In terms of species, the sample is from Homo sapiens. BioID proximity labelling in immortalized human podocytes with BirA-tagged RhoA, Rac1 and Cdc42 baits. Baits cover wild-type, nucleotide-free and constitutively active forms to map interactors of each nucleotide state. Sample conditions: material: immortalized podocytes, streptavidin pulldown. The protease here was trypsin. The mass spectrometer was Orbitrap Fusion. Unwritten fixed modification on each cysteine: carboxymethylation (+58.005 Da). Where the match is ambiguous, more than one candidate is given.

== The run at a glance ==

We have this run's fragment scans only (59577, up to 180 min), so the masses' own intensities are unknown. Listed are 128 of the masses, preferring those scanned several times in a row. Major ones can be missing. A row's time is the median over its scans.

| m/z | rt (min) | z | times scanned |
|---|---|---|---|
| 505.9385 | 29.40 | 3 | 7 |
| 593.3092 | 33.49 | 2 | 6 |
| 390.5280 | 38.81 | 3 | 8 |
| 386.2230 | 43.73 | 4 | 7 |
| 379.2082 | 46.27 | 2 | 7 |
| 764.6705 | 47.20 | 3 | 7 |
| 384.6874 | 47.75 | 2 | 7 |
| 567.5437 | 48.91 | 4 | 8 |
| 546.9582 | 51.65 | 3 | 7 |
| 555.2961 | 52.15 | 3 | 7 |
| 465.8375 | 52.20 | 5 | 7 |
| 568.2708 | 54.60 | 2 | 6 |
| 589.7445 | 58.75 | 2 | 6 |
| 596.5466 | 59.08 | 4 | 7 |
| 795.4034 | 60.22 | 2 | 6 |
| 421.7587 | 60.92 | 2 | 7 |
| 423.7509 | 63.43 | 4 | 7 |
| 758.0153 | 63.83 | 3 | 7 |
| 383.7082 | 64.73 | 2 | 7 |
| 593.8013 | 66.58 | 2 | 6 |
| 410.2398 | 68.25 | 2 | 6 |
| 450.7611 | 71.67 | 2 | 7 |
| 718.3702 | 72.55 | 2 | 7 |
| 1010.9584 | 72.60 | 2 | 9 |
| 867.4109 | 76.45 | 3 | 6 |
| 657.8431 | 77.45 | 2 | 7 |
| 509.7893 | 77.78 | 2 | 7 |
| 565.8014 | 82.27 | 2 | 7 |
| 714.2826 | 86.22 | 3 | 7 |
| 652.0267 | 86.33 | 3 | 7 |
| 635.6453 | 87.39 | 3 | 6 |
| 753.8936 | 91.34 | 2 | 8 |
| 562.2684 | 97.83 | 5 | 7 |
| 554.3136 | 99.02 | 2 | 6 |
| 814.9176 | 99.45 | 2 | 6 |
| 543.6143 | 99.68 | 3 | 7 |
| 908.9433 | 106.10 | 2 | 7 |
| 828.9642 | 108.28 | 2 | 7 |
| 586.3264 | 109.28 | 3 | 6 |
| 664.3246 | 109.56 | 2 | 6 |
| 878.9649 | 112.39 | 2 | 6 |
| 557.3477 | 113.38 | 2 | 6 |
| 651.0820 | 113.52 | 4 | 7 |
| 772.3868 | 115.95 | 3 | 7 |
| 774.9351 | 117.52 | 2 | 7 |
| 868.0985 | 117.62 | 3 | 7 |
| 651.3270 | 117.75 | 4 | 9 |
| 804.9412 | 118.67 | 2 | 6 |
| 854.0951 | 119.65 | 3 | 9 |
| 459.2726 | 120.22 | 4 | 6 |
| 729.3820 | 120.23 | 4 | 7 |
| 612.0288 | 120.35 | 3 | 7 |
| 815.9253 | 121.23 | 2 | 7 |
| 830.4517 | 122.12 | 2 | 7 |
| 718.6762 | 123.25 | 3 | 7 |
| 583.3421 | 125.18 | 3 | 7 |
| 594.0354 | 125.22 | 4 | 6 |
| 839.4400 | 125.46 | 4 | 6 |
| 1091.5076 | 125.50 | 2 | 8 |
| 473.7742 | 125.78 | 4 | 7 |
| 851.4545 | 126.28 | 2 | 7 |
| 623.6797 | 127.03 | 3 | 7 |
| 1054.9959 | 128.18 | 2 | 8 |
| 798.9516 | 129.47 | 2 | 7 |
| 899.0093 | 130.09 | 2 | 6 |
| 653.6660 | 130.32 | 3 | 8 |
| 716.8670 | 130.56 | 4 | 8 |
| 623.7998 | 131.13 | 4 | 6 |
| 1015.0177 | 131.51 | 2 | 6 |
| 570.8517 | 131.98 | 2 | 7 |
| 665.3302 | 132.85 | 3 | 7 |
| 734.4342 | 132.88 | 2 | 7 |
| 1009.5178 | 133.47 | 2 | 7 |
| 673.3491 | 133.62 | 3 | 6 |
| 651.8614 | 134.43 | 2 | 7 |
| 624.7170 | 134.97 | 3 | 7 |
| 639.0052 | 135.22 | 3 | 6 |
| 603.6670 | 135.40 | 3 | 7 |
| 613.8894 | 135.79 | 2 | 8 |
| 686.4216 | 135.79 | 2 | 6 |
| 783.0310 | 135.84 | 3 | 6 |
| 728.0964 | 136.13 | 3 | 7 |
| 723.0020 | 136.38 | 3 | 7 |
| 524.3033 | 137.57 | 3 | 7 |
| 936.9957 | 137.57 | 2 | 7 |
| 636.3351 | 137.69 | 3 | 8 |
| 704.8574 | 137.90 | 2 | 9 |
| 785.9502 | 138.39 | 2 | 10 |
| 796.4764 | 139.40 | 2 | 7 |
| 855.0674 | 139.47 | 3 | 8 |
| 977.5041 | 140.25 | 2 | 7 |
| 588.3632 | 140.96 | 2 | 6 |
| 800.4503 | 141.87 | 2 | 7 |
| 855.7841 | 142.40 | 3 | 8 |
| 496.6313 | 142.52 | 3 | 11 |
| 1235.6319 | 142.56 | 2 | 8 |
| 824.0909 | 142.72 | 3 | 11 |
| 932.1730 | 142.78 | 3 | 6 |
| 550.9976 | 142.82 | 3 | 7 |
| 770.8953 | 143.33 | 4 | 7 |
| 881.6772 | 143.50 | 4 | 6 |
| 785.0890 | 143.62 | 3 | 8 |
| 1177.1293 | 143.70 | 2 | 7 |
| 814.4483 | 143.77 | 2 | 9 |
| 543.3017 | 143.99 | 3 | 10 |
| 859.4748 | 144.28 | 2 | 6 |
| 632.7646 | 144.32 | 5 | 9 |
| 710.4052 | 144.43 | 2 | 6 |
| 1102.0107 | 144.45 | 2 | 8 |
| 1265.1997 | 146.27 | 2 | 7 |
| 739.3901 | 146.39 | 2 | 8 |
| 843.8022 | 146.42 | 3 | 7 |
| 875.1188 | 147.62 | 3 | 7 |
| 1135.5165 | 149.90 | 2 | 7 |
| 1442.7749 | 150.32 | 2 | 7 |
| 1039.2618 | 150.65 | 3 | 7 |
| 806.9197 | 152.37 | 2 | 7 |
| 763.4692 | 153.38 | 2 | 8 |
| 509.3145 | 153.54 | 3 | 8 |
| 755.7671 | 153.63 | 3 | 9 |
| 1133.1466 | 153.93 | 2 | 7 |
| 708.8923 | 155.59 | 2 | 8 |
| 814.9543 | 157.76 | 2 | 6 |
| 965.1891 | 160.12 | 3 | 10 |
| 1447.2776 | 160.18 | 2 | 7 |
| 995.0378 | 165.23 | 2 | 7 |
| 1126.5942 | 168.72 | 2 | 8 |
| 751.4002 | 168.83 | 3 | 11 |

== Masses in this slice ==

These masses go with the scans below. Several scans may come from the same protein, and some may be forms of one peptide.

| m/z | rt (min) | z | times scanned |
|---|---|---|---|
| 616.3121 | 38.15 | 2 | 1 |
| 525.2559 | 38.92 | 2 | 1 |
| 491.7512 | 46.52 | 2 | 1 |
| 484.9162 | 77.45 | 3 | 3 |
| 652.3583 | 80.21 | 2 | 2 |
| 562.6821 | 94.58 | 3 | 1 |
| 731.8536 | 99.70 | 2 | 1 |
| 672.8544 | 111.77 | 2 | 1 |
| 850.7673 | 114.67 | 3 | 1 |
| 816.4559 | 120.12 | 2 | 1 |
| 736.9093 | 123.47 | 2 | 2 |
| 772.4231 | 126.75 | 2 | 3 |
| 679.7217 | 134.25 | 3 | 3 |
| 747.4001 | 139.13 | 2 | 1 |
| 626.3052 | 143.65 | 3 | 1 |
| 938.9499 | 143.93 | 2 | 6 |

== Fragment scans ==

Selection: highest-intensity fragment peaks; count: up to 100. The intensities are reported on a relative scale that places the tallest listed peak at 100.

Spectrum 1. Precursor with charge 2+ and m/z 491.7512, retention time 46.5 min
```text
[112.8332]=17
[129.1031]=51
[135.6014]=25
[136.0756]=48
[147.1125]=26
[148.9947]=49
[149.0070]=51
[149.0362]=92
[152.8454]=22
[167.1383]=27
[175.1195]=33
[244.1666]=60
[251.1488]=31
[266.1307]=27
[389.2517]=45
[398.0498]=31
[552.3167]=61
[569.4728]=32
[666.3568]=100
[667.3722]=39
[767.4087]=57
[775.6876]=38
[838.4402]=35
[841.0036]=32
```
Ions assigned: [(175.12, "y1 +R"), (389.25, "y3 +IT"), (552.32, "y4 +Y"), (666.36, "y5 +N"), (767.41, "y6 +T"), (838.44, "y7 +A"), (136.08, "imm(Y)")]
Peptide: GSATNYITR
P(correct): 0.99
Source protein: Pescadillo homolog (PES1, O00541)

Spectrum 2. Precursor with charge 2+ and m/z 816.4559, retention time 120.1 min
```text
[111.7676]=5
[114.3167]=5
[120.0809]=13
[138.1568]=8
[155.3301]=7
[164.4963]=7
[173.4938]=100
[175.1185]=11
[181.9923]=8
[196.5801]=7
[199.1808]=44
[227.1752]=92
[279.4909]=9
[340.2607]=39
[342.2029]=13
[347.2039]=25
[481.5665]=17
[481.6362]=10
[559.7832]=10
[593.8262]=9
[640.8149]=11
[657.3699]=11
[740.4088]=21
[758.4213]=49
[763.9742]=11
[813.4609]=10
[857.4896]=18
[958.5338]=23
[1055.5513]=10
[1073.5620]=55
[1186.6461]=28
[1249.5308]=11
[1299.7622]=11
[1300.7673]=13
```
Ions assigned: none
Peptide: unassigned

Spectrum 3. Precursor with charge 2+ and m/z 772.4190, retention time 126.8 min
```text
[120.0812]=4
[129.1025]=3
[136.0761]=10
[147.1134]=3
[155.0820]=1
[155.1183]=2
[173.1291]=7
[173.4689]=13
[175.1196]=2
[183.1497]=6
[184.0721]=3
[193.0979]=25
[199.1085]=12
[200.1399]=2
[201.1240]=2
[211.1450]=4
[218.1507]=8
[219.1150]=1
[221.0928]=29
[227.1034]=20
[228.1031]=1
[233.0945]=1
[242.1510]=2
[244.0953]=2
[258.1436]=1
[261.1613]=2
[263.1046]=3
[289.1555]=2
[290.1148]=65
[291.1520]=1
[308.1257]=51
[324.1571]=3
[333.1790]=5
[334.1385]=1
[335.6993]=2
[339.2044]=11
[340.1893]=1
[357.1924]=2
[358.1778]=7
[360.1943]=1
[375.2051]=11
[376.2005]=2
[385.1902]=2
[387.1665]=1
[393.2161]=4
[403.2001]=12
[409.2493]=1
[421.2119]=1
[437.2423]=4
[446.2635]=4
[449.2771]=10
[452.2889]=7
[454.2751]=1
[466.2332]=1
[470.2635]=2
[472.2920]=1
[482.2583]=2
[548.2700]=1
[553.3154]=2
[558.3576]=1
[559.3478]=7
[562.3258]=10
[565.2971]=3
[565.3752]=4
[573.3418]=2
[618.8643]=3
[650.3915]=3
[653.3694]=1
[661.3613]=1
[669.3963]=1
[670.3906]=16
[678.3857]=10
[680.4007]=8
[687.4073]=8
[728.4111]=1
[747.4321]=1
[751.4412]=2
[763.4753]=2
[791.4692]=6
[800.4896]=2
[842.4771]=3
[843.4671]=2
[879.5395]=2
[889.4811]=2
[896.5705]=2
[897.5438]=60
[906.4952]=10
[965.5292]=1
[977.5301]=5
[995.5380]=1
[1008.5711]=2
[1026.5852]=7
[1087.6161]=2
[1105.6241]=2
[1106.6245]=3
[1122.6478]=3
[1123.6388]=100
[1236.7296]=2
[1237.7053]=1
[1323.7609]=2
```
Ions assigned: [(147.11, "y1 +K"), (308.13, "y2 +C"), (421.21, "y3 +L"), (201.12, "b2 +TV"), (653.37, "b6"), (1123.64, "b10"), (562.33, "b10++"), (1236.73, "b11 +L"), (618.86, "b11++"), (129.10, "y1-H2O"), (1105.62, "b10-H2O"), (1106.62, "b10-NH3"), (553.32, "b10-H2O++"), (173.13, "a2")]
Peptide: TVHLTTWKVGLCK
P(correct): 0.70
Source protein: Cysteinyl leukotriene receptor 2 (CYSLTR2, Q9NS75), if the peptide is right

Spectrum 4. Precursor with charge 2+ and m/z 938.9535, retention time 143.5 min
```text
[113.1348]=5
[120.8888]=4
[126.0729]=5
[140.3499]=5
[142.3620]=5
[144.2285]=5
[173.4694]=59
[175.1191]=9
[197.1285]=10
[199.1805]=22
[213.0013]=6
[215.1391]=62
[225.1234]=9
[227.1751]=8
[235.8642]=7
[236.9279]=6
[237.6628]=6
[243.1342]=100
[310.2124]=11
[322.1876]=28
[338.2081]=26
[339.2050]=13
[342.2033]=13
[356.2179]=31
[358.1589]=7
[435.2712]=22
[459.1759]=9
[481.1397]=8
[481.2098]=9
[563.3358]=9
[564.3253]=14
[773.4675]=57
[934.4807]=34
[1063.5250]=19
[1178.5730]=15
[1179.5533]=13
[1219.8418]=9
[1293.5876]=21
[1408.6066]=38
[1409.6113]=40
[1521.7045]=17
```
Ions assigned: [(175.12, "y1 +R"), (322.19, "y2 +F"), (435.27, "y3 +I"), (563.34, "y4 +Q"), (773.47, "y6 +PL"), (934.48, "y7 +C"), (1063.53, "y8 +E"), (1293.59, "y10 +DD"), (1408.61, "y11 +D"), (243.13, "b2 +EI"), (356.22, "b3 +I"), (225.12, "b2-H2O"), (338.21, "b3-H2O"), (215.14, "a2"), (199.18, "II-CO internal"), (227.18, "II internal"), (339.21, "PLQ internal"), (342.20, "ILD internal"), (459.18, "LDDD internal"), (1409.61, "y11 M+1")]
Peptide: EIILDDDECPLQIFR
P(correct): 0.99
Source protein: Afadin (AFDN, P55196)

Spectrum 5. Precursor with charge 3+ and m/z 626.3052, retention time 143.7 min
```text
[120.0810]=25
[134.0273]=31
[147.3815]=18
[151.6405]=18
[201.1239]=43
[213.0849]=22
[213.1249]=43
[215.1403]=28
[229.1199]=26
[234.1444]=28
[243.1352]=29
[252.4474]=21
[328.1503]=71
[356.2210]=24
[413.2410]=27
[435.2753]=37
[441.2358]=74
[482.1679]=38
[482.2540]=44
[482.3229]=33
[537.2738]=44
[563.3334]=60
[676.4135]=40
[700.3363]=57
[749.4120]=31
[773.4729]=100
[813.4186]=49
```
Same neutral mass as scan 4, in a different charge state and at about the same time. The peaks in common include that scan's b2, b3, y3, y4 and y6.
Ions assigned: [(435.28, "y3 +IFR"), (563.33, "y4 +Q"), (676.41, "y5 +L"), (773.47, "y6 +P"), (243.14, "b2 +EI"), (356.22, "b3 +I"), (215.14, "a2"), (120.08, "imm(F)")]
Peptide: EIILDDDECPLQIFR
P(correct): 0.90
Source protein: Afadin (AFDN, P55196)

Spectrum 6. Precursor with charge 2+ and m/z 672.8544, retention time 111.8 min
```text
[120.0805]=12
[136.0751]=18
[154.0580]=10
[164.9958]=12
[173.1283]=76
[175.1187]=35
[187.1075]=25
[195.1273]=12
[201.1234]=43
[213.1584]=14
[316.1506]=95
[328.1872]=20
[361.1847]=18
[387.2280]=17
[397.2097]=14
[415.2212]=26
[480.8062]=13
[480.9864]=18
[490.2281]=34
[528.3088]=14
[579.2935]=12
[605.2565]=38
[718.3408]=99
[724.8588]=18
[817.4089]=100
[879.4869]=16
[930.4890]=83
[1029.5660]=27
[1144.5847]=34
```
Ions assigned: [(175.12, "y1 +R"), (361.18, "y3 +AD"), (490.23, "y4 +E"), (605.26, "y5 +D"), (718.34, "y6 +L"), (817.41, "y7 +V"), (930.49, "y8 +L"), (1029.57, "y9 +V"), (1144.58, "y10 +D"), (201.12, "b2 +SL"), (316.15, "b3 +D"), (415.22, "b4 +V"), (528.31, "b5 +L"), (397.21, "b4-H2O"), (173.13, "a2"), (387.23, "a4"), (328.19, "LDV internal")]
Peptide: SLDVLVLDEADR
P(correct): 0.99
Source protein: ATP-dependent RNA helicase DDX55 (DDX55, Q8NHQ9)

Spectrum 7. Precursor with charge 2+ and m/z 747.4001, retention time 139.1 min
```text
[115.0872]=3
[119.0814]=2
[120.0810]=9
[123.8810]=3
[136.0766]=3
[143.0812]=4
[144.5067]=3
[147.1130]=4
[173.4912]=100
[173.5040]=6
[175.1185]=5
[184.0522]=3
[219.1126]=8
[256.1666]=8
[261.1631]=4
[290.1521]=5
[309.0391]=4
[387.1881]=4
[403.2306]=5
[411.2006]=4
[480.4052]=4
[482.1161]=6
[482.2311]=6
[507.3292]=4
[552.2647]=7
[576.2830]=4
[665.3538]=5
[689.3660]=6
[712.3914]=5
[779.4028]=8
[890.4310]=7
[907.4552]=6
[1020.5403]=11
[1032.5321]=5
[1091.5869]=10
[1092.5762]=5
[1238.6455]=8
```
Ions assigned: [(147.11, "y1 +K"), (552.26, "y4 +FEE"), (665.35, "y5 +L"), (779.40, "y6 +N"), (907.46, "y7 +Q"), (1020.54, "y8 +L"), (1091.59, "y9 +A"), (1238.65, "y10 +F"), (143.08, "b2 +AA"), (256.17, "b3 +L"), (403.23, "b4 +F"), (387.19, "y3-H2O"), (890.43, "y7-NH3"), (115.09, "a2"), (120.08, "imm(F)")]
Peptide: AALFALQNLFEEK
P(correct): 0.99
Source protein: Methionine synthase (MTR, Q99707)

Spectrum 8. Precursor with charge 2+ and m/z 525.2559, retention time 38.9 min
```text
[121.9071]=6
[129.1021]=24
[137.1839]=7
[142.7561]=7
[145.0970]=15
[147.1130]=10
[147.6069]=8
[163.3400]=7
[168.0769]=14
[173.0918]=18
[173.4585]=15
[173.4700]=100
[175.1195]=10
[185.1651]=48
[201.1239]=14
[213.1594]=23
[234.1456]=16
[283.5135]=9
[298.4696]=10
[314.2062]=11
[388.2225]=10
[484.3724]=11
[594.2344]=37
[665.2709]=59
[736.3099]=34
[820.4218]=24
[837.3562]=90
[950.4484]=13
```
Ions assigned: [(175.12, "y1 +R"), (594.23, "y5"), (665.27, "y6 +A"), (736.31, "y7 +A"), (837.36, "y8 +T"), (950.45, "y9 +L"), (213.16, "b2 +VL"), (314.21, "b3 +T"), (185.17, "a2"), (145.10, "TA-CO internal"), (173.09, "TA internal")]
Peptide: VLTAAGNSCR
P(correct): 0.99
Source protein: THO complex subunit 6 (THOC6, Q86W42)

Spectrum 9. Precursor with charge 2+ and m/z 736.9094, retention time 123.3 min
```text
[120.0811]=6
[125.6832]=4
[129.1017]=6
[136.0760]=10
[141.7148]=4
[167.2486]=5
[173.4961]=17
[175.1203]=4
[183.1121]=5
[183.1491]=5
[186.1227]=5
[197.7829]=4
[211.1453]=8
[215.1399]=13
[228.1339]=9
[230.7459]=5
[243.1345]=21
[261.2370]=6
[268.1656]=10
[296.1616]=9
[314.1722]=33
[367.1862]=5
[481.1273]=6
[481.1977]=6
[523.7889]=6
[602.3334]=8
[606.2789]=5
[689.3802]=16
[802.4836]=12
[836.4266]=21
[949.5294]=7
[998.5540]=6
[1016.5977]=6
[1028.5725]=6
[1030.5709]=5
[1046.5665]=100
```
Ions assigned: [(175.12, "y1 +R"), (602.33, "y6"), (836.43, "y8 +FS"), (1046.57, "y10 +PL"), (523.79, "y10++"), (243.13, "b2 +EL"), (314.17, "b3 +A"), (1028.57, "y10-H2O"), (296.16, "b3-H2O"), (215.14, "a2"), (183.15, "LP-CO internal"), (211.15, "LP internal"), (120.08, "imm(F)")]
Peptide: ELALPLFSPATASR
P(correct): 0.90
Source protein: Transcription initiation factor TFIID subunit 3 (TAF3, Q5VWG9)

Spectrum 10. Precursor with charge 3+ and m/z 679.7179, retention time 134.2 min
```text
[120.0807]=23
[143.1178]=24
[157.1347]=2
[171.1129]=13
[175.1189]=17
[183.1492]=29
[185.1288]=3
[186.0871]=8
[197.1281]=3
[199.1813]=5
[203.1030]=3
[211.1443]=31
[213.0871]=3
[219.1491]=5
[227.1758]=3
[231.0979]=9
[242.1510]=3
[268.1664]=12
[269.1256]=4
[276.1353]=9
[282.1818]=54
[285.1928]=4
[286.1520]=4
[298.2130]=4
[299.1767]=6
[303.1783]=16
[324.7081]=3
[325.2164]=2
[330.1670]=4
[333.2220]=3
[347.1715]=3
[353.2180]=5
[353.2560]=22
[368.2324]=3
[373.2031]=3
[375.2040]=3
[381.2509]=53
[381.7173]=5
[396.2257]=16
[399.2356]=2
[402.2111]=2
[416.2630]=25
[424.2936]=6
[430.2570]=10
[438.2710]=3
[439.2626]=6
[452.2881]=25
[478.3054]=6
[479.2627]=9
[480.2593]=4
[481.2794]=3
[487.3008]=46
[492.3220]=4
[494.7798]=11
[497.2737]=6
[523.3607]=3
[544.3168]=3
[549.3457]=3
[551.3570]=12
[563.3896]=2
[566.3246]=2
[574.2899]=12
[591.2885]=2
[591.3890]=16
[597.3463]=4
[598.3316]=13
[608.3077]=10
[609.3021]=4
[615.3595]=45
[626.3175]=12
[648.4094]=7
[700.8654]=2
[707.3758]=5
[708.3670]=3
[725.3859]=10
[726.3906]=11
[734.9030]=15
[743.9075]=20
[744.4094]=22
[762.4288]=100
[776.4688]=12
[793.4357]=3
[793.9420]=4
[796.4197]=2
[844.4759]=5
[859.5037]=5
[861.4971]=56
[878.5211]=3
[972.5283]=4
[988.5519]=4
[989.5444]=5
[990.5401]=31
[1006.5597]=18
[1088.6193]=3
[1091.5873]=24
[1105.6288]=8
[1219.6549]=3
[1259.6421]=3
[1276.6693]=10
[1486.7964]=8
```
Ions assigned: [(175.12, "y1 +R"), (303.18, "y2 +Q"), (416.26, "y3 +L"), (487.30, "y4 +A"), (615.36, "y5 +Q"), (762.43, "y6 +F"), (381.72, "y6++"), (861.50, "y7 +V"), (990.54, "y8 +E"), (1091.59, "y9 +T"), (1219.65, "y10 +Q"), (1276.67, "y11 +G"), (1486.80, "y13 +PL"), (743.91, "y13++"), (793.44, "y14++ +V"), (171.11, "b2 +AV"), (268.17, "b3 +P"), (381.25, "b4 +L"), (452.29, "b5 +A"), (551.36, "b6 +V"), (648.41, "b7 +P"), (286.15, "y2-NH3"), (399.24, "y3-NH3"), (598.33, "y5-NH3"), (373.20, "y6-NH3++"), (844.48, "y7-NH3"), (972.53, "y8-H2O"), (1259.64, "y11-NH3"), (734.90, "y13-H2O++"), (143.12, "a2"), (353.26, "a4"), (424.29, "a5"), (523.36, "a6"), (157.13, "LA-CO internal"), (183.15, "PL-CO internal"), (185.13, "LA internal"), (186.09, "GQ internal"), (197.13, "VP internal"), (203.10, "TE-CO internal"), (211.14, "PL internal"), (213.09, "TE-H2O internal"), (231.10, "TE internal"), (242.15, "LQ internal"), (276.14, "FQ internal"), (282.18, "PLA internal"), (330.17, "TEV internal"), (347.17, "FQA internal"), (375.20, "VFQ internal"), (396.23, "PLGQ internal"), (478.31, "PLAVP internal"), (497.27, "PLGQT internal"), (591.39, "PLAVPL internal"), (626.32, "PLGQTE internal"), (120.08, "imm(F)"), (744.41, "y13++ M+1"), (793.94, "y14++ M+1")]
Peptide: AVPLAVPLGQTEVFQALQR
P(correct): 0.99
Source protein: THO complex subunit 6 (THOC6, Q86W42)

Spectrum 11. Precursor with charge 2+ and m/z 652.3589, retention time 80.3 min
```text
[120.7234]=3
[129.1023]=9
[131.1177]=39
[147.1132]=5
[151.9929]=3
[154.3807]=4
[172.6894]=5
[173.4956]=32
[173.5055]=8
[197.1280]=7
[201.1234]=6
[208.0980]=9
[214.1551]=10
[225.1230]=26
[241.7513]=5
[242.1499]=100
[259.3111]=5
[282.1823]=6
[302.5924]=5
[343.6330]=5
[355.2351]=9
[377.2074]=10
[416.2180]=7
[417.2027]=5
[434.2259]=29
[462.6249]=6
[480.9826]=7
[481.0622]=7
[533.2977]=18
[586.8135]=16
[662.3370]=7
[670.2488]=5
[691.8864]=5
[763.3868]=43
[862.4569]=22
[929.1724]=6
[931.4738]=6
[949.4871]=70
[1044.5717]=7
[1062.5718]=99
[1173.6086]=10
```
Ions assigned: [(147.11, "y1 +K"), (377.21, "y3 +TE"), (434.23, "y4 +G"), (533.30, "y5 +V"), (662.34, "y6 +E"), (763.39, "y7 +T"), (862.46, "y8 +V"), (949.49, "y9 +S"), (1062.57, "y10 +L"), (242.15, "b2 +LQ"), (355.24, "b3 +L"), (129.10, "y1-H2O"), (416.22, "y4-H2O"), (417.20, "y4-NH3"), (931.47, "y9-H2O"), (1173.61, "y11-NH3"), (586.81, "y11-H2O++"), (225.12, "b2-NH3"), (214.16, "a2"), (201.12, "LS internal")]
Peptide: LQLSVTEVGTEK
P(correct): 0.99
Source protein: Afadin (AFDN, P55196)

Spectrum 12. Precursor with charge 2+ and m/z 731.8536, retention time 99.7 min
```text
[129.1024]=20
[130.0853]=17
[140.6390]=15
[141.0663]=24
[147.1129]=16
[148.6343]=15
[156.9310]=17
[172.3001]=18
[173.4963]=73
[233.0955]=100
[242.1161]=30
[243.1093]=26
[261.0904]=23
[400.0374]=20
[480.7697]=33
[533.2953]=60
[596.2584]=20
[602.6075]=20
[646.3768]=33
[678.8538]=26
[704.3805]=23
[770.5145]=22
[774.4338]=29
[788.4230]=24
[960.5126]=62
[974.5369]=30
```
Ions assigned: [(147.11, "y1 +K"), (533.30, "y5"), (646.38, "y6 +L"), (774.43, "y7 +Q"), (960.51, "y8 +W"), (261.09, "b2 +CV"), (129.10, "y1-H2O"), (130.09, "y1-NH3"), (233.10, "a2"), (243.11, "NQ internal")]
Peptide: CVNQWQLSGELK
P(correct): 0.99
Source protein: THO complex subunit 6 (THOC6, Q86W42)

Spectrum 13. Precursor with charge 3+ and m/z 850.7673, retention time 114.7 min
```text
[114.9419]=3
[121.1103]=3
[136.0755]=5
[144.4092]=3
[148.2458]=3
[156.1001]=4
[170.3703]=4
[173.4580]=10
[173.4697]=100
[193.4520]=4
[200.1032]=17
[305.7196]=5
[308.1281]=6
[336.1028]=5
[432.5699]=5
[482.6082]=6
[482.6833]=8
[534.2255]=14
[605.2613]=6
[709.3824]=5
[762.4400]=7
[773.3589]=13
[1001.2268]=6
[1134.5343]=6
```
Ions assigned: [(308.13, "y2 +CK"), (534.23, "y4 +PE"), (605.26, "y5 +A"), (773.36, "y7 +PA"), (200.10, "b2 +AQ")]
Peptide: AQVPGSSPGLLSLSLNQQPAAPECK
P(correct): 0.60
Source protein: THO complex subunit 6 (THOC6, Q86W42), if the peptide is right

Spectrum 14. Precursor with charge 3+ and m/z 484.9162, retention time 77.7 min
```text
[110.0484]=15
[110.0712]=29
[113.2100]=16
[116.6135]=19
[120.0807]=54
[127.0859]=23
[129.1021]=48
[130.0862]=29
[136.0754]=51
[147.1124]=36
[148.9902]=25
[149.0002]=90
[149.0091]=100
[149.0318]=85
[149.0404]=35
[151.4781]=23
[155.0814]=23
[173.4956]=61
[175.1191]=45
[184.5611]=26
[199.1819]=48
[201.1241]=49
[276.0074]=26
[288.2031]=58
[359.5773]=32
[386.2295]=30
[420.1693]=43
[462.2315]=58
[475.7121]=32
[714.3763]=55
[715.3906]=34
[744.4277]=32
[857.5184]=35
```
Ions assigned: none
Peptide: not identified

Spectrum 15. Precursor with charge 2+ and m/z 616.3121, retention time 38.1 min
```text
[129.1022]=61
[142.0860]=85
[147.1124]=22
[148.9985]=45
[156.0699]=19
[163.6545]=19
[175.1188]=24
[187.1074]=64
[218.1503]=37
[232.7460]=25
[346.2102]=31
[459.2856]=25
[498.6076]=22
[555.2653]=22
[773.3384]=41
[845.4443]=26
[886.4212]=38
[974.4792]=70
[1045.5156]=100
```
Ions assigned: [(147.11, "y1 +K"), (218.15, "y2 +A"), (346.21, "y3 +Q"), (459.29, "y4 +L"), (845.44, "y7 +EQE"), (773.34, "b6"), (886.42, "b7 +L"), (129.10, "y1-H2O")]
Peptide: EEKEQELQAK
P(correct): 0.99
Source protein: Sarcolemmal membrane-associated protein (SLMAP, Q14BN4)

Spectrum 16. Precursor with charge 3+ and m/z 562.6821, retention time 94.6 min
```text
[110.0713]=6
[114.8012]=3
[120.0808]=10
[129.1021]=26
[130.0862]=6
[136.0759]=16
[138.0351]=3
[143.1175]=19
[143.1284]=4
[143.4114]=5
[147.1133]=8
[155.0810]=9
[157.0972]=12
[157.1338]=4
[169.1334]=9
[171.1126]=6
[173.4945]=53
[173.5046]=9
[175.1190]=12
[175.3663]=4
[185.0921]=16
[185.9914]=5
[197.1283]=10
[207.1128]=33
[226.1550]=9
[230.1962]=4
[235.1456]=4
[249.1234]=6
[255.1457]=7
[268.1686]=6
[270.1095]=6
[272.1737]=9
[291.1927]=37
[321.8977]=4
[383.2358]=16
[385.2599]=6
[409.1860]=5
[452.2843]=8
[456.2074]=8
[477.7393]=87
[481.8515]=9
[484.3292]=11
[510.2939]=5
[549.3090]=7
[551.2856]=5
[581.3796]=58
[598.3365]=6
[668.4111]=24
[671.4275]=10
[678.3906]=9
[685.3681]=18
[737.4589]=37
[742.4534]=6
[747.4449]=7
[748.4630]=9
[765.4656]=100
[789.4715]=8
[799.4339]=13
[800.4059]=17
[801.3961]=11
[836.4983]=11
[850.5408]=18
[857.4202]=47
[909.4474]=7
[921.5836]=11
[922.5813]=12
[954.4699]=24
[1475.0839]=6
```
Ions assigned: [(175.12, "y1 +R"), (272.17, "y2 +P"), (385.26, "y3 +I"), (484.33, "y4 +V"), (581.38, "y5 +P"), (291.19, "y5++"), (668.41, "y6 +S"), (765.47, "y7 +P"), (383.24, "y7++"), (836.50, "y8 +A"), (737.46, "b7"), (850.54, "b8 +L"), (921.58, "b9 +A"), (255.15, "y2-NH3"), (747.44, "y7-H2O"), (452.28, "b4-H2O"), (268.17, "PVA internal"), (922.58, "b9 M+1")]
Peptide: IKVEPVALAPSPVIPR
P(correct): 0.99
Source protein: Transcription initiation factor TFIID subunit 3 (TAF3, Q5VWG9)

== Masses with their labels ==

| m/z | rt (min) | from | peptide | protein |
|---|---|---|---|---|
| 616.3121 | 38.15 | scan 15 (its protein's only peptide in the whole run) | EEKEQELQAK | SLMAP (rests on one peptide) |
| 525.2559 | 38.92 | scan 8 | VLTAAGNSCR | THOC6 |
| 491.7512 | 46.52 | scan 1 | GSATNYITR | PES1 |
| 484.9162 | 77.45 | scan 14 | not assigned | - |
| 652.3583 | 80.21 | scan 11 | LQLSVTEVGTEK | AFDN |
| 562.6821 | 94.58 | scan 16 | IKVEPVALAPSPVIPR | TAF3 |
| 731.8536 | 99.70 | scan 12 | CVNQWQLSGELK | THOC6 |
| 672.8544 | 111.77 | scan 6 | SLDVLVLDEADR | DDX55 |
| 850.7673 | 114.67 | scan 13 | AQVPGSSPGLLSLSLNQQPAAPECK (uncertain) | THOC6, if the peptide is right |
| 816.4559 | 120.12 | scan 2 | not assigned | - |
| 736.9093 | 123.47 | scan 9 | ELALPLFSPATASR | TAF3 |
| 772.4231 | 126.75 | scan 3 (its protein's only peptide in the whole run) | TVHLTTWKVGLCK (uncertain) | CYSLTR2, if the peptide is right (rests on one peptide) |
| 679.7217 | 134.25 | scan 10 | AVPLAVPLGQTEVFQALQR | THOC6 |
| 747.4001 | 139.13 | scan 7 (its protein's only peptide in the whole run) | AALFALQNLFEEK | MTR (rests on one peptide) |
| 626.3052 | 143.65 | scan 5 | EIILDDDECPLQIFR | AFDN |
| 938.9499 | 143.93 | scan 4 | EIILDDDECPLQIFR | AFDN |

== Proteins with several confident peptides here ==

- Scans 4, 5 and 11: 2 peptides of Afadin (AFDN, P55196). These scans cover residues 316-330 and 421-432 of its 1824 residues.
- Scans 8, 10 and 12: 3 peptides of THO complex subunit 6 (THOC6, Q86W42). These scans cover residues 4-22, 279-290 and 316-325 of its 341 residues. Scan 13 may belong here too.
- Scans 9 and 16: 2 peptides of Transcription initiation factor TFIID subunit 3 (TAF3, Q5VWG9). These scans cover residues 660-673 and 745-760 of its 929 residues.